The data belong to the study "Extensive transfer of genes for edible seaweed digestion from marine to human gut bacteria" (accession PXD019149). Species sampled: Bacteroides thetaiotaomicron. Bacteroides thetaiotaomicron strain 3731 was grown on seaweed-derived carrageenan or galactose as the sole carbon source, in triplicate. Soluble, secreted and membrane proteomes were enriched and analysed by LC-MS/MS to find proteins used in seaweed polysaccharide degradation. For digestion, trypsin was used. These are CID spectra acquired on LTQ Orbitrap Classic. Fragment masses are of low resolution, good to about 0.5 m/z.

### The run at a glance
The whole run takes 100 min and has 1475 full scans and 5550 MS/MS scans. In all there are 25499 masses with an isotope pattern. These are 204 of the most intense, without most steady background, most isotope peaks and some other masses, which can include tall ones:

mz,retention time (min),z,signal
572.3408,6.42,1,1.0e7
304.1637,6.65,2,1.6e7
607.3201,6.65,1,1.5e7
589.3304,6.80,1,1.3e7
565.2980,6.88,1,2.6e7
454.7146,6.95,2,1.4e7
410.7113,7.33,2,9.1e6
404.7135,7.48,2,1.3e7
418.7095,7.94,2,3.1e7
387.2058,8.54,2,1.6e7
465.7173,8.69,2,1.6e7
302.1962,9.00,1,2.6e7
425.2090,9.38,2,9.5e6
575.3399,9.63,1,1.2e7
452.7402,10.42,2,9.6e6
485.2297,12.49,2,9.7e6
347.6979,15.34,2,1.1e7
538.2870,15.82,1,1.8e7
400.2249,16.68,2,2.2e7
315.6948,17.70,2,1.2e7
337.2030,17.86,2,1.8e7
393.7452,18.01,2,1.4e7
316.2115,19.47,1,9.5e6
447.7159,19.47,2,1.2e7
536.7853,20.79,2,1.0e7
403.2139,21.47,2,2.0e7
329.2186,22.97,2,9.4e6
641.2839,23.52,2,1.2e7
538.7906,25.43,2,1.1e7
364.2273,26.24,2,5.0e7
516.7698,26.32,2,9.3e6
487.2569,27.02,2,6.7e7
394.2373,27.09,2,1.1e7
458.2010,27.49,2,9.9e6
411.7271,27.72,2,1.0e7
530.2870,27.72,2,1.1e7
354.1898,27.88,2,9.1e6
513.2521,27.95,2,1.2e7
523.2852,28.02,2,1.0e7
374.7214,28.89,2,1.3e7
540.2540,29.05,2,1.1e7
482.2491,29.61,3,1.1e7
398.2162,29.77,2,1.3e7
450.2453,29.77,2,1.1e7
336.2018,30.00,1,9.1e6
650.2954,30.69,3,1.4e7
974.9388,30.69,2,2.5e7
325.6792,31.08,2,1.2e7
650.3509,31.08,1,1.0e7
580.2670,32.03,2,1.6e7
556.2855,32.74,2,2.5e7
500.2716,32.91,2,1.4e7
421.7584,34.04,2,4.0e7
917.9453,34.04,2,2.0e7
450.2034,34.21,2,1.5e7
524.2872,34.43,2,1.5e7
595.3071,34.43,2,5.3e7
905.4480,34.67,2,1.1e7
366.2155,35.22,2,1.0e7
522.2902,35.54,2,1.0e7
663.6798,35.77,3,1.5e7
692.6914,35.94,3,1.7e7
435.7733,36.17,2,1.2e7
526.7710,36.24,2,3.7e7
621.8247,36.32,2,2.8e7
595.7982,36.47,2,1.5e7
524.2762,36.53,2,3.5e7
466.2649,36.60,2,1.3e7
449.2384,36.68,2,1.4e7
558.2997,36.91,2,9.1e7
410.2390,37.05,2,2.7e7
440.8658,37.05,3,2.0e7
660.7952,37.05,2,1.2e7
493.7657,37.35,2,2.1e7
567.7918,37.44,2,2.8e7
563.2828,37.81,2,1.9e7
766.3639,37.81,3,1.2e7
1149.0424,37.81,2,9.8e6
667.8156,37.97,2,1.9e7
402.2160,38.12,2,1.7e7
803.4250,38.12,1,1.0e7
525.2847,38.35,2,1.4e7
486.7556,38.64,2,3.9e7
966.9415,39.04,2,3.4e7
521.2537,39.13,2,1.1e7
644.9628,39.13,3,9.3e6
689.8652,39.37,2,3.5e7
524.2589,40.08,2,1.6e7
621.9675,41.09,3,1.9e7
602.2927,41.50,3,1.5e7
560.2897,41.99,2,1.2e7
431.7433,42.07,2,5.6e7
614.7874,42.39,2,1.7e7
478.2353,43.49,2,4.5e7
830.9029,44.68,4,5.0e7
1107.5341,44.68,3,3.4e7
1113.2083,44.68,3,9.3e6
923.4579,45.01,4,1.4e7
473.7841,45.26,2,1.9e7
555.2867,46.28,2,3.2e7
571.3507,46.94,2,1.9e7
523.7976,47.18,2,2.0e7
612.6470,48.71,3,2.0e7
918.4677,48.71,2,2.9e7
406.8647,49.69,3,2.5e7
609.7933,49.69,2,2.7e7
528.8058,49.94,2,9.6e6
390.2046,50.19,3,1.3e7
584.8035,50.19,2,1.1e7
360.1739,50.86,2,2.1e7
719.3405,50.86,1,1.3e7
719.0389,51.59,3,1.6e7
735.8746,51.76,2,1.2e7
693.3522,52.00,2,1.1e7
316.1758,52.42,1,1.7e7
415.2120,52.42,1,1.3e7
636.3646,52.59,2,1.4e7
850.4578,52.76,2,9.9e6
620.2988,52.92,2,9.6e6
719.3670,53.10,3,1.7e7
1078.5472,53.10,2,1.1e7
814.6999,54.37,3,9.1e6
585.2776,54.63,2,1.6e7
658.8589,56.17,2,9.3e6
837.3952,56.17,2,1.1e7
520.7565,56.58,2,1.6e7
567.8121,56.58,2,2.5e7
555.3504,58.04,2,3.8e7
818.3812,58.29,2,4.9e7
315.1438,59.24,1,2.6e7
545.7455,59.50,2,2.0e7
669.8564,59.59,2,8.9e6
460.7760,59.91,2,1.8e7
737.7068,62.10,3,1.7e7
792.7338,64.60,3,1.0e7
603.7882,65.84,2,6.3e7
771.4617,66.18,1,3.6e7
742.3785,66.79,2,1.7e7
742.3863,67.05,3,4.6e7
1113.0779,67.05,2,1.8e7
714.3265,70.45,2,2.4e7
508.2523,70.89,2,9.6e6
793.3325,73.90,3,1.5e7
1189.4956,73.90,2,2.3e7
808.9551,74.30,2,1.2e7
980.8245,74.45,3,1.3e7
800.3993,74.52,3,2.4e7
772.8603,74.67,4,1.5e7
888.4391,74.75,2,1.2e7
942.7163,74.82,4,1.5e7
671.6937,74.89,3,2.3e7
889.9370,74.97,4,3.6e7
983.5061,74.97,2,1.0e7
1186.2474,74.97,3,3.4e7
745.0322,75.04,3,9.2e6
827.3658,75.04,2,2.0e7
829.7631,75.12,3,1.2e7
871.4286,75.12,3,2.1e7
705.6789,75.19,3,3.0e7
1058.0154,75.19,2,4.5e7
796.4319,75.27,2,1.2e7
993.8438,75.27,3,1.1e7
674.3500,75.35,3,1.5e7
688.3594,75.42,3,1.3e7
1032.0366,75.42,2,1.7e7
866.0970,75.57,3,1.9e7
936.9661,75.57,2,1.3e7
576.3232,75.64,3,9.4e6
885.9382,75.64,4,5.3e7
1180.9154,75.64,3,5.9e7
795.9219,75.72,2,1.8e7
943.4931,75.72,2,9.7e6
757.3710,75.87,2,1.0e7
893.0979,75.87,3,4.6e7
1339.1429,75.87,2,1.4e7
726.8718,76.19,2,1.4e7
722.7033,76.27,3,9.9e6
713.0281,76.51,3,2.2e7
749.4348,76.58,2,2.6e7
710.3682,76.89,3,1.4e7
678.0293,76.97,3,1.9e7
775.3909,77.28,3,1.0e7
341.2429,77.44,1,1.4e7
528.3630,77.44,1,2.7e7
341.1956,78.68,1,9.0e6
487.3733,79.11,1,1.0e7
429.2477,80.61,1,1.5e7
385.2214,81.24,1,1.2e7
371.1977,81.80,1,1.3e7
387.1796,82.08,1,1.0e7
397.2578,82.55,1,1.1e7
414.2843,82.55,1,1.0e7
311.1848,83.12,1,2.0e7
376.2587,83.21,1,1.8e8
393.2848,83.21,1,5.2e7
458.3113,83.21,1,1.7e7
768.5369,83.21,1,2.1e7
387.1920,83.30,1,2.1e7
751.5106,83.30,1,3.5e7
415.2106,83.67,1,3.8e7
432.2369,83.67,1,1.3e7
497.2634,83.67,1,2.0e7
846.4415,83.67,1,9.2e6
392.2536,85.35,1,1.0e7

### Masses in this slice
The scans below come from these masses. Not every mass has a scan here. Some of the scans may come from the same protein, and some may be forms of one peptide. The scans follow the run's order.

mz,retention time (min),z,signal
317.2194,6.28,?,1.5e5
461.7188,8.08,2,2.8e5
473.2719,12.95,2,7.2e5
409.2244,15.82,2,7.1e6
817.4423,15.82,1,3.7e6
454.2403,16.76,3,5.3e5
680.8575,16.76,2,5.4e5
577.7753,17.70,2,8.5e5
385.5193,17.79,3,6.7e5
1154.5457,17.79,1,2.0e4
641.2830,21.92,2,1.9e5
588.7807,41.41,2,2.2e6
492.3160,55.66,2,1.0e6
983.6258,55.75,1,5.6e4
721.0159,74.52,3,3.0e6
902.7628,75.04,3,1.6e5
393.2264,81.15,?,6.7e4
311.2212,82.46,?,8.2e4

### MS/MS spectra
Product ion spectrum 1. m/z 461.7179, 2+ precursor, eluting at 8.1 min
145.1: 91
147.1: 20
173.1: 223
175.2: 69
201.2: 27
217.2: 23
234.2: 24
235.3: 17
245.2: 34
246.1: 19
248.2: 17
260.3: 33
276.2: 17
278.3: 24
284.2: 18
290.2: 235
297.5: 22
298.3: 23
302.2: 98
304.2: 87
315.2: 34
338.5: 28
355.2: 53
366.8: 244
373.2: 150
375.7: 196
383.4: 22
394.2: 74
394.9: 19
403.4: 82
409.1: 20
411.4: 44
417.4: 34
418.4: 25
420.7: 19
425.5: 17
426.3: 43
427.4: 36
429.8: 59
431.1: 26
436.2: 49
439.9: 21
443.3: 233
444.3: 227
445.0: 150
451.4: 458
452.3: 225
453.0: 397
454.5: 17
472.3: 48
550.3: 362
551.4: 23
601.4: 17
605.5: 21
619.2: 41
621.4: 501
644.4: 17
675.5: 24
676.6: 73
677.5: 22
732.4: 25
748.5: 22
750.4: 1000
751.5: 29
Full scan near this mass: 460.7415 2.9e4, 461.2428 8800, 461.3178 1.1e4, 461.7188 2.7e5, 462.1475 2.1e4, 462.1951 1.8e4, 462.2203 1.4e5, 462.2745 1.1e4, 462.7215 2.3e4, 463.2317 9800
Peak annotations: a2 (145.1); b2 (173.1); y1 (175.2); b3-H2O (284.2); b3 (302.2); y2 (304.2); b4-H2O (355.2); y6-H2O++ (366.8); b4 (373.2); y6++ (375.7); y3 (451.4); parent-H2O++ (453.0); b5 (472.3); y4 (550.3); y4 iso1 (551.4); y5 (621.4); y6-H2O (732.4); b7 (748.5); y6 (750.4); y6 iso1 (751.5)
Putative peptide: TAEAVM[+15.9949]ER, probability 99%
From: Uridine kinase (udk_1, A0A0N7IAF1)

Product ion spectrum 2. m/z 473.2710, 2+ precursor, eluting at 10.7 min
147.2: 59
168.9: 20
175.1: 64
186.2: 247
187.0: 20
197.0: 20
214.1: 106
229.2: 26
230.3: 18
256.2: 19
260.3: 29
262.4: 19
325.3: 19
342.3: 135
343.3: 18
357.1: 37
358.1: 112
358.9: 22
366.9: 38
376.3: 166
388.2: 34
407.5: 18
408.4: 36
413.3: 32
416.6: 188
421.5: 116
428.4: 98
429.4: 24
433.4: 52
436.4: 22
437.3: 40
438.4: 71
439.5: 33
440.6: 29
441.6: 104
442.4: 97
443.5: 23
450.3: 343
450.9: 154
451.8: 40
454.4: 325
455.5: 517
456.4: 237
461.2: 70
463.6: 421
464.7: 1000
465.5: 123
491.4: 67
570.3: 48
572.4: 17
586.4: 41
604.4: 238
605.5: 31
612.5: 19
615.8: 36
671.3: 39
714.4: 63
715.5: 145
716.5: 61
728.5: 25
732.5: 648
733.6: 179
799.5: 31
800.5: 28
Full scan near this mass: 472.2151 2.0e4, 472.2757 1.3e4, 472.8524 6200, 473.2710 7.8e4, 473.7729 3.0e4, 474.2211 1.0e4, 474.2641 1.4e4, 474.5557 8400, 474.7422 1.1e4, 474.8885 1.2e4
Peak annotations: y1 (147.2); a2 (186.2); b2 (214.1); b3 (342.3); y6++ (366.9); y3 (376.3); y7++ (416.6); b4-H2O (437.3); b4-NH3 (438.4); b4 (455.5); parent-H2O++ (464.7); y4 (491.4); b5 (570.3); y5-H2O (586.4); y5 (604.4); y5 iso1 (605.5); b6 (671.3); y6-NH3 (715.5); y6-NH3 iso1 (716.5); y6 (732.5); y6 iso1 (733.6); b7 (799.5)
Putative peptide: NVQLDTKK, probability 99%
From: Na(+)-translocating NADH-quinone reductase subunit C (nqrC, A0A6I0QNP5)

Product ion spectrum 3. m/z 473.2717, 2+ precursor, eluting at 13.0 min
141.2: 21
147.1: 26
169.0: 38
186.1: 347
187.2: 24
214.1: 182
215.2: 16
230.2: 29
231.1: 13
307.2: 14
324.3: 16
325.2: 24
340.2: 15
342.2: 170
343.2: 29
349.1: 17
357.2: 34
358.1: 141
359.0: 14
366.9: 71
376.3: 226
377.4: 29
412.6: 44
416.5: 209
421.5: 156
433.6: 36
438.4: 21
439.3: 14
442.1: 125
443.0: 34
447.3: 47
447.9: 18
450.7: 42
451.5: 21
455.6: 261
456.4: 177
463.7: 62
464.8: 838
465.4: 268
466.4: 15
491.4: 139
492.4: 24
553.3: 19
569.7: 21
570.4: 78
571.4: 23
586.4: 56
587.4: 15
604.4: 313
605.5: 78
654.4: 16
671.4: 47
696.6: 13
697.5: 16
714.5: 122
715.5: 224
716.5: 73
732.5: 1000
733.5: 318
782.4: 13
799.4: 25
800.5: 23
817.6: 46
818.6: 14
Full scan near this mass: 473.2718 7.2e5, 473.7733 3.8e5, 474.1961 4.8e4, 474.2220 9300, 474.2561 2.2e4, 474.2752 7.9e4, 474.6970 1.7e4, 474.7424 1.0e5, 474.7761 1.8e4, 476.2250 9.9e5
The same precursor as scan 2, but 2 min later. The peaks in common include scan 2's b7, y1, y3, y4, y5, y6, y6++ and y7++.
Peak annotations: y1 (147.1); a2 (186.1); b2 (214.1); b3-NH3 (325.2); b3 (342.2); y6++ (366.9); y3 (376.3); y3 iso1 (377.4); y7++ (416.5); b4-NH3 (438.4); y4 (491.4); y4 iso1 (492.4); b5 (570.4); b5 iso1 (571.4); y5-H2O (586.4); y5 (604.4); y5 iso1 (605.5); b6 (671.4); y6-H2O (714.5); y6-NH3 (715.5); y6-NH3 iso1 (716.5); y6 (732.5); y6 iso1 (733.5); b7 (799.4)
Putative peptide: NVQLDTKK, probability 99%
From: Na(+)-translocating NADH-quinone reductase subunit C (nqrC, A0A6I0QNP5)

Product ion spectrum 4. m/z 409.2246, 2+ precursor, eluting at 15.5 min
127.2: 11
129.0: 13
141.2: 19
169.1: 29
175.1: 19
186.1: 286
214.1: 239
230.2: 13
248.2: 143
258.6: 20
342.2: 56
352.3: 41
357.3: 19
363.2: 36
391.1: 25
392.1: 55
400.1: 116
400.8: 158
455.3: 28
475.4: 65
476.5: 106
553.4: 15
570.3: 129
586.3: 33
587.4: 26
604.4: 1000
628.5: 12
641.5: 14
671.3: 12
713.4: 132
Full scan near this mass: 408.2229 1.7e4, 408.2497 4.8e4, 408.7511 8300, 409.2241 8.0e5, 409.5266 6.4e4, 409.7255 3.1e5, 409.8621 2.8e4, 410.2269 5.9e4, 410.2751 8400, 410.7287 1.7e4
Compared with scan 2, this peptide measures about 128.09 Da lighter. Recurring here: scan 2's b2, b3, b4, b5 and b6. Moved by the same mass, divided by the ion's charge: that scan's y3 to 248.2 (y2 here), y4 to 363.2 (y3 here), y5 to 476.5 (y4 here), y6 to 604.4 (y5 here), y7++ to 352.3 (y6++ here).
Peak annotations: a2 (186.1); b2 (214.1); y2 (248.2); b3 (342.2); y6++ (352.3); y3 (363.2); parent-H2O++ (400.1); b4 (455.3); y4 (476.5); b5 (570.3); y5-H2O (586.3); y5 (604.4); b6 (671.3)
Putative peptide: NVQLDTK, probability 99%
From: Na(+)-translocating NADH-quinone reductase subunit C (nqrC, A0A6I0QNP5)

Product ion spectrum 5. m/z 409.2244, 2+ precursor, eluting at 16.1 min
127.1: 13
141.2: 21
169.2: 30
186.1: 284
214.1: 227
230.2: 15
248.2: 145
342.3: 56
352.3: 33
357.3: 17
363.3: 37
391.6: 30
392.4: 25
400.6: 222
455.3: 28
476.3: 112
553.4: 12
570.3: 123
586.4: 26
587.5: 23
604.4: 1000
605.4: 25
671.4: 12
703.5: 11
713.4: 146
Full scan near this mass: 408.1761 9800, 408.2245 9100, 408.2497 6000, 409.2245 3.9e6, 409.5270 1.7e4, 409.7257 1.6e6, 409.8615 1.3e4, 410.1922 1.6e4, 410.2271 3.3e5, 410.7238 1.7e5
The same precursor as scan 4. The peaks in common include that scan's b4, b5, b6, y2, y3, y4, y5 and y6++.
Peak annotations: a2 (186.1); b2 (214.1); y2-H2O (230.2); y2 (248.2); b3 (342.3); y6++ (352.3); y3 (363.3); parent-H2O++ (400.6); b4 (455.3); y4 (476.3); b5 (570.3); y5-H2O (586.4); y5 (604.4); y5 iso1 (605.4); b6 (671.4)
Putative peptide: NVQLDTK, probability 99%
From: Na(+)-translocating NADH-quinone reductase subunit C (nqrC, A0A6I0QNP5)

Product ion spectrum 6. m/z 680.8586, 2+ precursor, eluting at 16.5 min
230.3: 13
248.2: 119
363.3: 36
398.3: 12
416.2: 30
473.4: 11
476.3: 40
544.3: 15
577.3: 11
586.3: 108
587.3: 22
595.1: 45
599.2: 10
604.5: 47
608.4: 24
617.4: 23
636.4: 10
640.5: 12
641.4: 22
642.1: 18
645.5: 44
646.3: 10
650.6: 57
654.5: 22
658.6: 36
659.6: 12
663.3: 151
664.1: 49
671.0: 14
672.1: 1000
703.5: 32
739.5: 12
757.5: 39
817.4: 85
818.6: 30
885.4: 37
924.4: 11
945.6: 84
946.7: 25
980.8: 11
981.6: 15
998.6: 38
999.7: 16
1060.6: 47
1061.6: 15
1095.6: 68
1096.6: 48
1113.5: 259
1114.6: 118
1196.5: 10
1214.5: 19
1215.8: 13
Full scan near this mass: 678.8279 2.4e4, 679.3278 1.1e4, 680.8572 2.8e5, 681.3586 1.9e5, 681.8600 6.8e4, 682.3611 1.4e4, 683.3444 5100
Against scan 4, the neutral mass is about 543.27 Da heavier. Shared peaks include scan 4's y2, y3, y4 and y5. Moved by the same mass: scan 4's b2 to 757.5 (b7 here), b3 to 885.4 (b8 here), b4 to 998.6 (b9 here), b5 to 1113.5 (b10 here).
Peak annotations: y2 (248.2); y3 (363.3); b4-H2O (398.3); b4 (416.2); y4 (476.3); y10++ (595.1); y5 (604.5); b6-NH3 (641.4); y11++ (645.5); parent-H2O++ (672.1); y6 (703.5); b7-H2O (739.5); b7 (757.5); y7 (817.4); y7 iso1 (818.6); b8 (885.4); y8 (945.6); y8 iso1 (946.7); b9 (998.6); b9 iso1 (999.7); y9 (1060.6); y9 iso1 (1061.6); b10-H2O (1095.6); b10 (1113.5); b10 iso1 (1114.6)
Putative peptide: ATQDKNVQLDTK, probability 99%
From: Na(+)-translocating NADH-quinone reductase subunit C (nqrC, A0A6I0QNP5)

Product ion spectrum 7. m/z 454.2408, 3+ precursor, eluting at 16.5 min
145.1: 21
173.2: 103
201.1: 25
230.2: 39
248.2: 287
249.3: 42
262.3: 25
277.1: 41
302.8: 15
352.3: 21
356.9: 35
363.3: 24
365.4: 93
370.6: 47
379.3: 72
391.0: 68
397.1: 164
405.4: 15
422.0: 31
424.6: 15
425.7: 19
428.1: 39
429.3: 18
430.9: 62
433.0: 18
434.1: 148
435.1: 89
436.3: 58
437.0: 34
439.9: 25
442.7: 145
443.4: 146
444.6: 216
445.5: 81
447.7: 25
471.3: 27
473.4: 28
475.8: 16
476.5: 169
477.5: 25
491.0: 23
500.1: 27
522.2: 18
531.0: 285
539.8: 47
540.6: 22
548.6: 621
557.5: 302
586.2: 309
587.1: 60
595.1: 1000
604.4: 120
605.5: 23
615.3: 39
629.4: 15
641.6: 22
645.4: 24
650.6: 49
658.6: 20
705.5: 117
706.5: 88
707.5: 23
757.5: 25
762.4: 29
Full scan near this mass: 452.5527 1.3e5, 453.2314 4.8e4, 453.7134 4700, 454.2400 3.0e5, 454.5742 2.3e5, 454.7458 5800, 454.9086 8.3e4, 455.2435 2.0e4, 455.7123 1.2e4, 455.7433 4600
Same neutral mass as scan 6, in a different charge state and at about the same time. Recurring here: that scan's b7, y2, y3, y4, y5, y10++ and y11++.
Peak annotations: a2 (145.1); b2 (173.2); y2 (248.2); y6++ (352.3); y3 (363.3); b7++ (379.3); y10+++ (397.1); b8++ (443.4); y8++ (473.4); y4 (476.5); y4 iso1 (477.5); y9++ (531.0); b10-H2O++ (548.6); b10++ (557.5); y10++ (595.1); y5 (604.4); y5 iso1 (605.5); y11++ (645.4); b7 (757.5)
Putative peptide: ATQDKNVQLDTK, probability 99%
From: Na(+)-translocating NADH-quinone reductase subunit C (nqrC, A0A6I0QNP5)

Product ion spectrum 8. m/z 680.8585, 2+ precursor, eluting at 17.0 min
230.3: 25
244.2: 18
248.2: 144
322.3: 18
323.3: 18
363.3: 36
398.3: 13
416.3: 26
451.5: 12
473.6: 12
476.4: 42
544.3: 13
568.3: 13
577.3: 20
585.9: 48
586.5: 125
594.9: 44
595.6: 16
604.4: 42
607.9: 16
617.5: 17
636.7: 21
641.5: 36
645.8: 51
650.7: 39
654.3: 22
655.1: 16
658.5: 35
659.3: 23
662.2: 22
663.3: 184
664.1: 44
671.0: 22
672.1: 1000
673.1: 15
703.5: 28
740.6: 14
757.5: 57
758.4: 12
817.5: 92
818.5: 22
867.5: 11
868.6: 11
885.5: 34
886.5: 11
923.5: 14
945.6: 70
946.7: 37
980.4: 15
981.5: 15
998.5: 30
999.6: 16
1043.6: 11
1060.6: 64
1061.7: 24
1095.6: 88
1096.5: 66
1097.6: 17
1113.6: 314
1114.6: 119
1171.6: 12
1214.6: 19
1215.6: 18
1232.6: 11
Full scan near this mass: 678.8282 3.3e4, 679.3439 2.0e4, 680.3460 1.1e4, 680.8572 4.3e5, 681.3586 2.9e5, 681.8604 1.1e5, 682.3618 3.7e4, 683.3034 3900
The same precursor as scan 6. The peaks in common include scan 6's y3, y4, y5, y6, y7, y8, y9 and y10++.
Peak annotations: y2-H2O (230.3); y2 (248.2); y3 (363.3); b4 (416.3); y4 (476.4); y10-H2O++ (585.9); y10++ (594.9); y5 (604.4); b6-NH3 (641.5); b6 (658.5); parent-H2O++ (672.1); y6 (703.5); b7 (757.5); b7 iso1 (758.4); y7 (817.5); y7 iso1 (818.5); b8 (885.5); b8 iso1 (886.5); y8 (945.6); y8 iso1 (946.7); b9 (998.5); b9 iso1 (999.6); y9 (1060.6); y9 iso1 (1061.7); b10-H2O (1095.6); b10 (1113.6); b10 iso1 (1114.6); b11 (1214.6); b11 iso1 (1215.6)
Putative peptide: ATQDKNVQLDTK, probability 99%
From: Na(+)-translocating NADH-quinone reductase subunit C (nqrC, A0A6I0QNP5)

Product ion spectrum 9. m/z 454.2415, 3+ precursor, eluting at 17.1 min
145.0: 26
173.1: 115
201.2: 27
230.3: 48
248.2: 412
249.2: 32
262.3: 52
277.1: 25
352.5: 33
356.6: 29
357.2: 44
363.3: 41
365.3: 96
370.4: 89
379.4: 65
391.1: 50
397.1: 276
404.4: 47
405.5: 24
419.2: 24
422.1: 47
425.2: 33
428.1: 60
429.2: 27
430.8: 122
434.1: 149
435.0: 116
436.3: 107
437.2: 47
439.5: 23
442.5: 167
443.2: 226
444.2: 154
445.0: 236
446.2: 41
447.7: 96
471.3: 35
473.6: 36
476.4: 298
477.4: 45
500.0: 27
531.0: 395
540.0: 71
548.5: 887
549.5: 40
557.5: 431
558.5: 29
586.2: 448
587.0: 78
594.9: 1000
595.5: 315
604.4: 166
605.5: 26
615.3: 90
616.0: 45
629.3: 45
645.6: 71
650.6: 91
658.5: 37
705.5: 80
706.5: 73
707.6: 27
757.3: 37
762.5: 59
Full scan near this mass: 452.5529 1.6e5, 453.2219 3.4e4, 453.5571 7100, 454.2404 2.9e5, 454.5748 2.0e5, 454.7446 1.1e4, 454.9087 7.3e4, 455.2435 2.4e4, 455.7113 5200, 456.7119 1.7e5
The same neutral mass as scan 6, in a different charge state. The peaks in common include that scan's b7, y2, y3, y4, y5, y10++ and y11++.
Peak annotations: b2 (173.1); y2 (248.2); y3 (363.3); b7-H2O++ (370.4); y10+++ (397.1); y11+++ (430.8); b8++ (443.2); y4 (476.4); y4 iso1 (477.4); b9++ (500.0); y9++ (531.0); b10-H2O++ (548.5); b10++ (557.5); y10++ (594.9); y5 (604.4); y5 iso1 (605.5); y11++ (645.6); b6 (658.5); b7 (757.3)
Putative peptide: ATQDKNVQLDTK, probability 99%
From: Na(+)-translocating NADH-quinone reductase subunit C (nqrC, A0A6I0QNP5)

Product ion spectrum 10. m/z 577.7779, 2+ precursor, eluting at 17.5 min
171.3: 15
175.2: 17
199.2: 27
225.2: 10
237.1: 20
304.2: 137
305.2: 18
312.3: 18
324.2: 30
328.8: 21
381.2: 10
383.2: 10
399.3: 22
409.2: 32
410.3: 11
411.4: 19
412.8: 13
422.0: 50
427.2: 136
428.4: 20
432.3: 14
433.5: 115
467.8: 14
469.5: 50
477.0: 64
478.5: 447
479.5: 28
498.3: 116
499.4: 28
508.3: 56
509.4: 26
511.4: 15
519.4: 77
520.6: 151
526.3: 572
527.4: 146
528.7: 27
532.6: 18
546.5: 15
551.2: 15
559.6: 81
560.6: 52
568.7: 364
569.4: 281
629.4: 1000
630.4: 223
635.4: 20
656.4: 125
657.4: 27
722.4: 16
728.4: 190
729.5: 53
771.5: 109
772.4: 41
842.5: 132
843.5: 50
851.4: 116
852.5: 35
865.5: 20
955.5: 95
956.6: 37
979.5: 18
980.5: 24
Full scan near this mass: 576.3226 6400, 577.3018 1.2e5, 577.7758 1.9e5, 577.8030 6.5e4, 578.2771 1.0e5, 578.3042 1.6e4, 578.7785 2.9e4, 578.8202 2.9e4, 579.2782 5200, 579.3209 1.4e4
Peak annotations: y2 (304.2); a4 (399.3); b4-H2O (409.2); b4-H2O iso1 (410.3); b4 (427.2); b4 iso1 (428.4); y7++ (433.5); y8++ (477.0); a5 (498.3); b5-H2O (508.3); b5-H2O iso1 (509.4); y9++ (520.6); b5 (526.3); b5 iso1 (527.4); parent-H2O++ (568.7); y5 (629.4); y5 iso1 (630.4); b7 (722.4); y6 (728.4); y6 iso1 (729.5); b8 (851.4); b8 iso1 (852.5); y7 (865.5); b9 (980.5)
Putative peptide: DSSHVPVEER, probability 90%
From: Uridine kinase (udk_1, A0A0N7IAF1)

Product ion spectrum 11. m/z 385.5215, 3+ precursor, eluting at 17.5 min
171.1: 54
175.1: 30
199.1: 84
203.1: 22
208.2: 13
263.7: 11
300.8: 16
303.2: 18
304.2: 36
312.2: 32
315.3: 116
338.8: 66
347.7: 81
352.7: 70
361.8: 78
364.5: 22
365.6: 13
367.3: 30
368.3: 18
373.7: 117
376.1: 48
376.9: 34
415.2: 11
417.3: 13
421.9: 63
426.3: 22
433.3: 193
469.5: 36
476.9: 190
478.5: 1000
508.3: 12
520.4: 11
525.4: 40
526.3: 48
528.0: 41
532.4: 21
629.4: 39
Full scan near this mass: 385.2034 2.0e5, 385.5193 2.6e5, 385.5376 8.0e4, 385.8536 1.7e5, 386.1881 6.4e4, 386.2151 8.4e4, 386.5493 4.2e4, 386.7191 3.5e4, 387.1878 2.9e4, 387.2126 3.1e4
Same neutral mass as scan 10, in a different charge state and at about the same time. Shared peaks include scan 10's b5, y2, y5 and y8++.
Peak annotations: b2 (203.1); y2 (304.2); y5++ (315.3); b7-H2O++ (352.7); b7++ (361.8); b8++ (426.3); y3 (433.3); y8++ (476.9); b5 (526.3); y4 (532.4); y5 (629.4)
Putative peptide: DSSHVPVEER, probability 90%
From: Uridine kinase (udk_1, A0A0N7IAF1)

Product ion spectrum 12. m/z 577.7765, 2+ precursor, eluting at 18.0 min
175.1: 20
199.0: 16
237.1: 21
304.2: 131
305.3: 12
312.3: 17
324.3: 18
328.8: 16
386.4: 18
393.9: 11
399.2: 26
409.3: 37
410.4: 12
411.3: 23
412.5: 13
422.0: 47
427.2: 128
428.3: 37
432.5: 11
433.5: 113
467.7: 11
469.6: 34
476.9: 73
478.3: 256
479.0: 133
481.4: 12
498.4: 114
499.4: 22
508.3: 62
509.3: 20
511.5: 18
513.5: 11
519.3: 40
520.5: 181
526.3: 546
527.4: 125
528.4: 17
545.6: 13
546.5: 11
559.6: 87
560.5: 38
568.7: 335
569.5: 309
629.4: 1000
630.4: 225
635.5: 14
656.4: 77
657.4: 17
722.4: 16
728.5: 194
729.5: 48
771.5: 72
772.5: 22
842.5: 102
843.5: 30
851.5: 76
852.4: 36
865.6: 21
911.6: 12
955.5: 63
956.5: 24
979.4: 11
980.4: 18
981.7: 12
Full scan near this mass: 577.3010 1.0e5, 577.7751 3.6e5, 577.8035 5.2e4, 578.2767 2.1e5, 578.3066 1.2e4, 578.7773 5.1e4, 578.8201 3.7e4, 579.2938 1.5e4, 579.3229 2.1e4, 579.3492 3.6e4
The same precursor as scan 10. Shared peaks include scan 10's b8, y2, y5, y6, y7, y7++, y8++ and y9++.
Peak annotations: y2 (304.2); a4 (399.2); b4-H2O (409.3); b4-H2O iso1 (410.4); b4 (427.2); b4 iso1 (428.3); y7++ (433.5); y8++ (476.9); a5 (498.4); b5-H2O (508.3); b5-H2O iso1 (509.3); y9++ (520.5); b5 (526.3); b5 iso1 (527.4); parent-H2O++ (568.7); y5 (629.4); y5 iso1 (630.4); b7 (722.4); y6 (728.5); y6 iso1 (729.5); b8 (851.5); b8 iso1 (852.4); y7 (865.6)
Putative peptide: DSSHVPVEER, probability 99%
From: Uridine kinase (udk_1, A0A0N7IAF1)

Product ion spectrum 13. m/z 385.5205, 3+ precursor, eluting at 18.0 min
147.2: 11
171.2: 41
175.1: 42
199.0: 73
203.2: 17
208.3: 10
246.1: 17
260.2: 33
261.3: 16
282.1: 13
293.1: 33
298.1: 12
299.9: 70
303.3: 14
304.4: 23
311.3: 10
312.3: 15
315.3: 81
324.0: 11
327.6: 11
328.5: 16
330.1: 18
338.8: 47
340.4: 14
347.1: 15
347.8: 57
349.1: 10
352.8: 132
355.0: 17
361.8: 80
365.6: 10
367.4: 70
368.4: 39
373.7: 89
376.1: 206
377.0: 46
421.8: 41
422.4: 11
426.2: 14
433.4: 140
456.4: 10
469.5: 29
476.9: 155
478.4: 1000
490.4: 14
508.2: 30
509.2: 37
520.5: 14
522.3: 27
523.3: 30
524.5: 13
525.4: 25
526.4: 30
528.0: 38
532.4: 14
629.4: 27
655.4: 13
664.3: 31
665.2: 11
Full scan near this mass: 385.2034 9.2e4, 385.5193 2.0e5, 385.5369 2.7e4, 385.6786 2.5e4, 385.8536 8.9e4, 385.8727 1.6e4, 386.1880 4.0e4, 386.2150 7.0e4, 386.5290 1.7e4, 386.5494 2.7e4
Same neutral mass as scan 12, at another charge and at about the same time. Recurring here: that scan's b5, y5 and y8++.
Peak annotations: y5++ (315.3); b7-H2O++ (352.8); b7++ (361.8); y7++ or y3 (433.4); y8++ (476.9); b5-H2O (508.2); b5 (526.4); y5 (629.4)
Putative peptide: DSSHVPVEER, probability 99%
From: Uridine kinase (udk_1, A0A0N7IAF1)

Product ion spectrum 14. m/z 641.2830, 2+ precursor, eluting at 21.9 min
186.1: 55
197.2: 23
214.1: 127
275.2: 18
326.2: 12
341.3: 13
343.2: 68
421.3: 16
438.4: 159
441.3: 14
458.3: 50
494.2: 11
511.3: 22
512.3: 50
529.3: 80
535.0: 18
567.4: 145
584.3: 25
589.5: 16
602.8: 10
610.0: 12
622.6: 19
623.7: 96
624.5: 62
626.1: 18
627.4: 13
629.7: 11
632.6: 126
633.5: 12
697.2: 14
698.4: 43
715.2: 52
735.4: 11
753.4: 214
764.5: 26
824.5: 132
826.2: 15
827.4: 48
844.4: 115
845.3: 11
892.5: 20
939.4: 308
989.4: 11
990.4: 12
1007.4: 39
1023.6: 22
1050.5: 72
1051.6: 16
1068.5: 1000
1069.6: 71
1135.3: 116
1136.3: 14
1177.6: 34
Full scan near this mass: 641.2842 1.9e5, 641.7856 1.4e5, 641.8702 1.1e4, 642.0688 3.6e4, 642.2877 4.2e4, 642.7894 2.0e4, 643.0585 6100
Peak annotations: a2 (186.1); b2-NH3 (197.2); b2 (214.1); b3 (343.2); y3 (438.4); b4 (458.3); b5-H2O (511.3); b5-NH3 (512.3); b5 (529.3); y4 (567.4); y10++ (584.3); parent-H2O++ (632.6); b7-NH3 (698.4); b7 (715.2); y6 (753.4); y7 (824.5); b8-NH3 (827.4); b8 (844.4); b8 iso1 (845.3); y8 (939.4); b9 (1007.4); y9-H2O (1050.5); y9-H2O iso1 (1051.6); y9 (1068.5); y9 iso1 (1069.6); b10 (1135.3); b10 iso1 (1136.3)
Putative peptide: NVEDADAEYQK, probability 99%
From: Na(+)-translocating NADH-quinone reductase subunit C (nqrC, A0A6I0QNP5)

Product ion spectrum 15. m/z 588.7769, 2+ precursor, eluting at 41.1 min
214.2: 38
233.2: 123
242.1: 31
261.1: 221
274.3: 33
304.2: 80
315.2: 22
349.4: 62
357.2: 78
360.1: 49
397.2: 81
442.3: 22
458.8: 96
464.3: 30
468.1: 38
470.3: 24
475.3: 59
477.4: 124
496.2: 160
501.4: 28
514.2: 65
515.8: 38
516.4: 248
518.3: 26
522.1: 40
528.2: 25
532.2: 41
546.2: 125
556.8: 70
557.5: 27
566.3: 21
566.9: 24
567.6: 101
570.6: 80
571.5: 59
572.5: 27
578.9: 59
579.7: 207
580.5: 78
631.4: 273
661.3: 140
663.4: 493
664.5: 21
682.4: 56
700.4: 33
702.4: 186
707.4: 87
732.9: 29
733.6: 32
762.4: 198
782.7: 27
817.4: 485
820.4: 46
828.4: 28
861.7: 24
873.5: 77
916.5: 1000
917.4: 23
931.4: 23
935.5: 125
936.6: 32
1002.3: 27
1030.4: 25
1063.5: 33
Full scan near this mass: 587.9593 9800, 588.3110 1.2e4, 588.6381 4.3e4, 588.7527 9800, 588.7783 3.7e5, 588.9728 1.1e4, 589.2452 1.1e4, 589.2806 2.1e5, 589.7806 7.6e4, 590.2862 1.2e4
Peak annotations: a2 (233.2); b2 (261.1); y2 (304.2); y8++ (458.8); b4 (475.3); y4 (516.4); a5 (518.3); parent-H2O++ (579.7); y5 (631.4); b6 (661.3); y6 (702.4); y7 (817.4); b8 (873.5); y8 (916.5); y8 iso1 (917.4); y9 (1063.5)
Putative peptide: IFVDADPDER, probability 99%
From: Uridine kinase (udk_1, A0A0N7IAF1)

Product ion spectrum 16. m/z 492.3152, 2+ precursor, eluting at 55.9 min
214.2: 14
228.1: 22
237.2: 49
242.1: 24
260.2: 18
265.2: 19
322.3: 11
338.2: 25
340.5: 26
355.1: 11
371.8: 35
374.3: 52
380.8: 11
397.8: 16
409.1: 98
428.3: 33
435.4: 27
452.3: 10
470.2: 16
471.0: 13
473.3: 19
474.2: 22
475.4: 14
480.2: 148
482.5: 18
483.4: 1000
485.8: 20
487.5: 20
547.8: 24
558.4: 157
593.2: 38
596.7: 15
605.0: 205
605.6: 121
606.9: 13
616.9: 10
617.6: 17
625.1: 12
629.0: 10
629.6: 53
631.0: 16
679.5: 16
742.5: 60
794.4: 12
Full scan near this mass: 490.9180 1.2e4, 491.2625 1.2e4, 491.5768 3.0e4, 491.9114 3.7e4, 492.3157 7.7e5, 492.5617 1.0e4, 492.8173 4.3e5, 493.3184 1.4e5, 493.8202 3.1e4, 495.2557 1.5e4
Peak annotations: b2 (242.1); b3-NH3 (338.2); y7++ (371.8); y3 (374.3); b4-NH3 (409.1); y8++ (428.3); b5-NH3 (480.2); parent-H2O++ (483.4); y4 (487.5); y5 (558.4); y6 (629.6); y7 (742.5)
Putative peptide: QILAALNIK, probability 99%
From: Na(+)-translocating NADH-quinone reductase subunit C (nqrC, A0A6I0QNP5)

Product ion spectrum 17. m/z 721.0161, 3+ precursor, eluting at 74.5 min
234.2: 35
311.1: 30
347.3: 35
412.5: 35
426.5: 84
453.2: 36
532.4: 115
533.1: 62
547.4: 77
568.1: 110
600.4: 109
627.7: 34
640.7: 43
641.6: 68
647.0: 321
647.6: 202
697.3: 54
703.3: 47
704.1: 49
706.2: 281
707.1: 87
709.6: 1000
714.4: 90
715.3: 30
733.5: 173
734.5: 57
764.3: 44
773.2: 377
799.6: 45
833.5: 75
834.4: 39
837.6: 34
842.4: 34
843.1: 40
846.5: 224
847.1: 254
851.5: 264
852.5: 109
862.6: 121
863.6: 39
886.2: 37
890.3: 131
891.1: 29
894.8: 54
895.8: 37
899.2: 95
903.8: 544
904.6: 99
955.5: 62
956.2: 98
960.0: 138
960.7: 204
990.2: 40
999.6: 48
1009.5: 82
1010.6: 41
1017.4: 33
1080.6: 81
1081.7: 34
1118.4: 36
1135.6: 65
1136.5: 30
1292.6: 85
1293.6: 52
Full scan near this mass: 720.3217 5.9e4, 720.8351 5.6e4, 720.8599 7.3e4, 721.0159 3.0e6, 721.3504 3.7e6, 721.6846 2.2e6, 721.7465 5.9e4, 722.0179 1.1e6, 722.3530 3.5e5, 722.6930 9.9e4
Peak annotations: y2 (234.2); y3 (347.3); b4-NH3 (453.2); y5 (547.4); b10-H2O++ (568.1); b5-NH3 (600.4); y11++ (647.0); b6-H2O (714.4); b6-H2O iso1 (715.3); y6 (733.5); y6 iso1 (734.5); y13++ (773.2); y14++ (846.5); b14++ or b7-H2O (851.5); y7 (862.6); y7 iso1 (863.6); b15-H2O++ (899.2); y15++ (903.8); y16++ (960.0); y8 (1009.5); y8 iso1 (1010.6); y17++ (1017.4); y9 (1080.6); b10-NH3 (1135.6); b10-NH3 iso1 (1136.5); y11 (1292.6); y11 iso1 (1293.6)
Putative peptide: QNINFDHPDAFEWSLLSK, probability 99%
From: Uridine kinase (udk_1, A0A0N7IAF1)

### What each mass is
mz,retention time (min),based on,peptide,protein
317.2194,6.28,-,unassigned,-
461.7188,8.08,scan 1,TAEAVM[+15.9949]ER,Uridine kinase (A0A0N7IAF1)
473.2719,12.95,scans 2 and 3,NVQLDTKK,nqrC
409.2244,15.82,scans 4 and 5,NVQLDTK,nqrC
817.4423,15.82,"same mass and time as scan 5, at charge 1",NVQLDTK,nqrC
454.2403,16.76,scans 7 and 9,ATQDKNVQLDTK,nqrC
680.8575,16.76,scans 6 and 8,ATQDKNVQLDTK,nqrC
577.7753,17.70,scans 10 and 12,DSSHVPVEER,Uridine kinase (A0A0N7IAF1)
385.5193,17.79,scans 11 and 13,DSSHVPVEER,Uridine kinase (A0A0N7IAF1)
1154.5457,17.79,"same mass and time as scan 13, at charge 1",DSSHVPVEER,Uridine kinase (A0A0N7IAF1)
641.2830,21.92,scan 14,NVEDADAEYQK,nqrC
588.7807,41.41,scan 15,IFVDADPDER,Uridine kinase (A0A0N7IAF1)
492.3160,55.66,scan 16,QILAALNIK,nqrC
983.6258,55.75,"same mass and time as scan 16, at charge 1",QILAALNIK,nqrC
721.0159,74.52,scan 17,QNINFDHPDAFEWSLLSK,Uridine kinase (A0A0N7IAF1)
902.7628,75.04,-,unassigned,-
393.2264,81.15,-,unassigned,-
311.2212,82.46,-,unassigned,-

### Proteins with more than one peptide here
- Scans 1, 10, 11, 12, 13, 15 and 17: 4 peptides of Uridine kinase (udk_1, A0A0N7IAF1). These scans cover residues 41-68, 125-134 and 149-156 of its 205 residues.
- Scans 2, 3, 4, 5, 6, 7, 8, 9, 14 and 16: 5 peptides of Na(+)-translocating NADH-quinone reductase subunit C (nqrC, A0A6I0QNP5). These scans cover residues 35-67 of its 226 residues.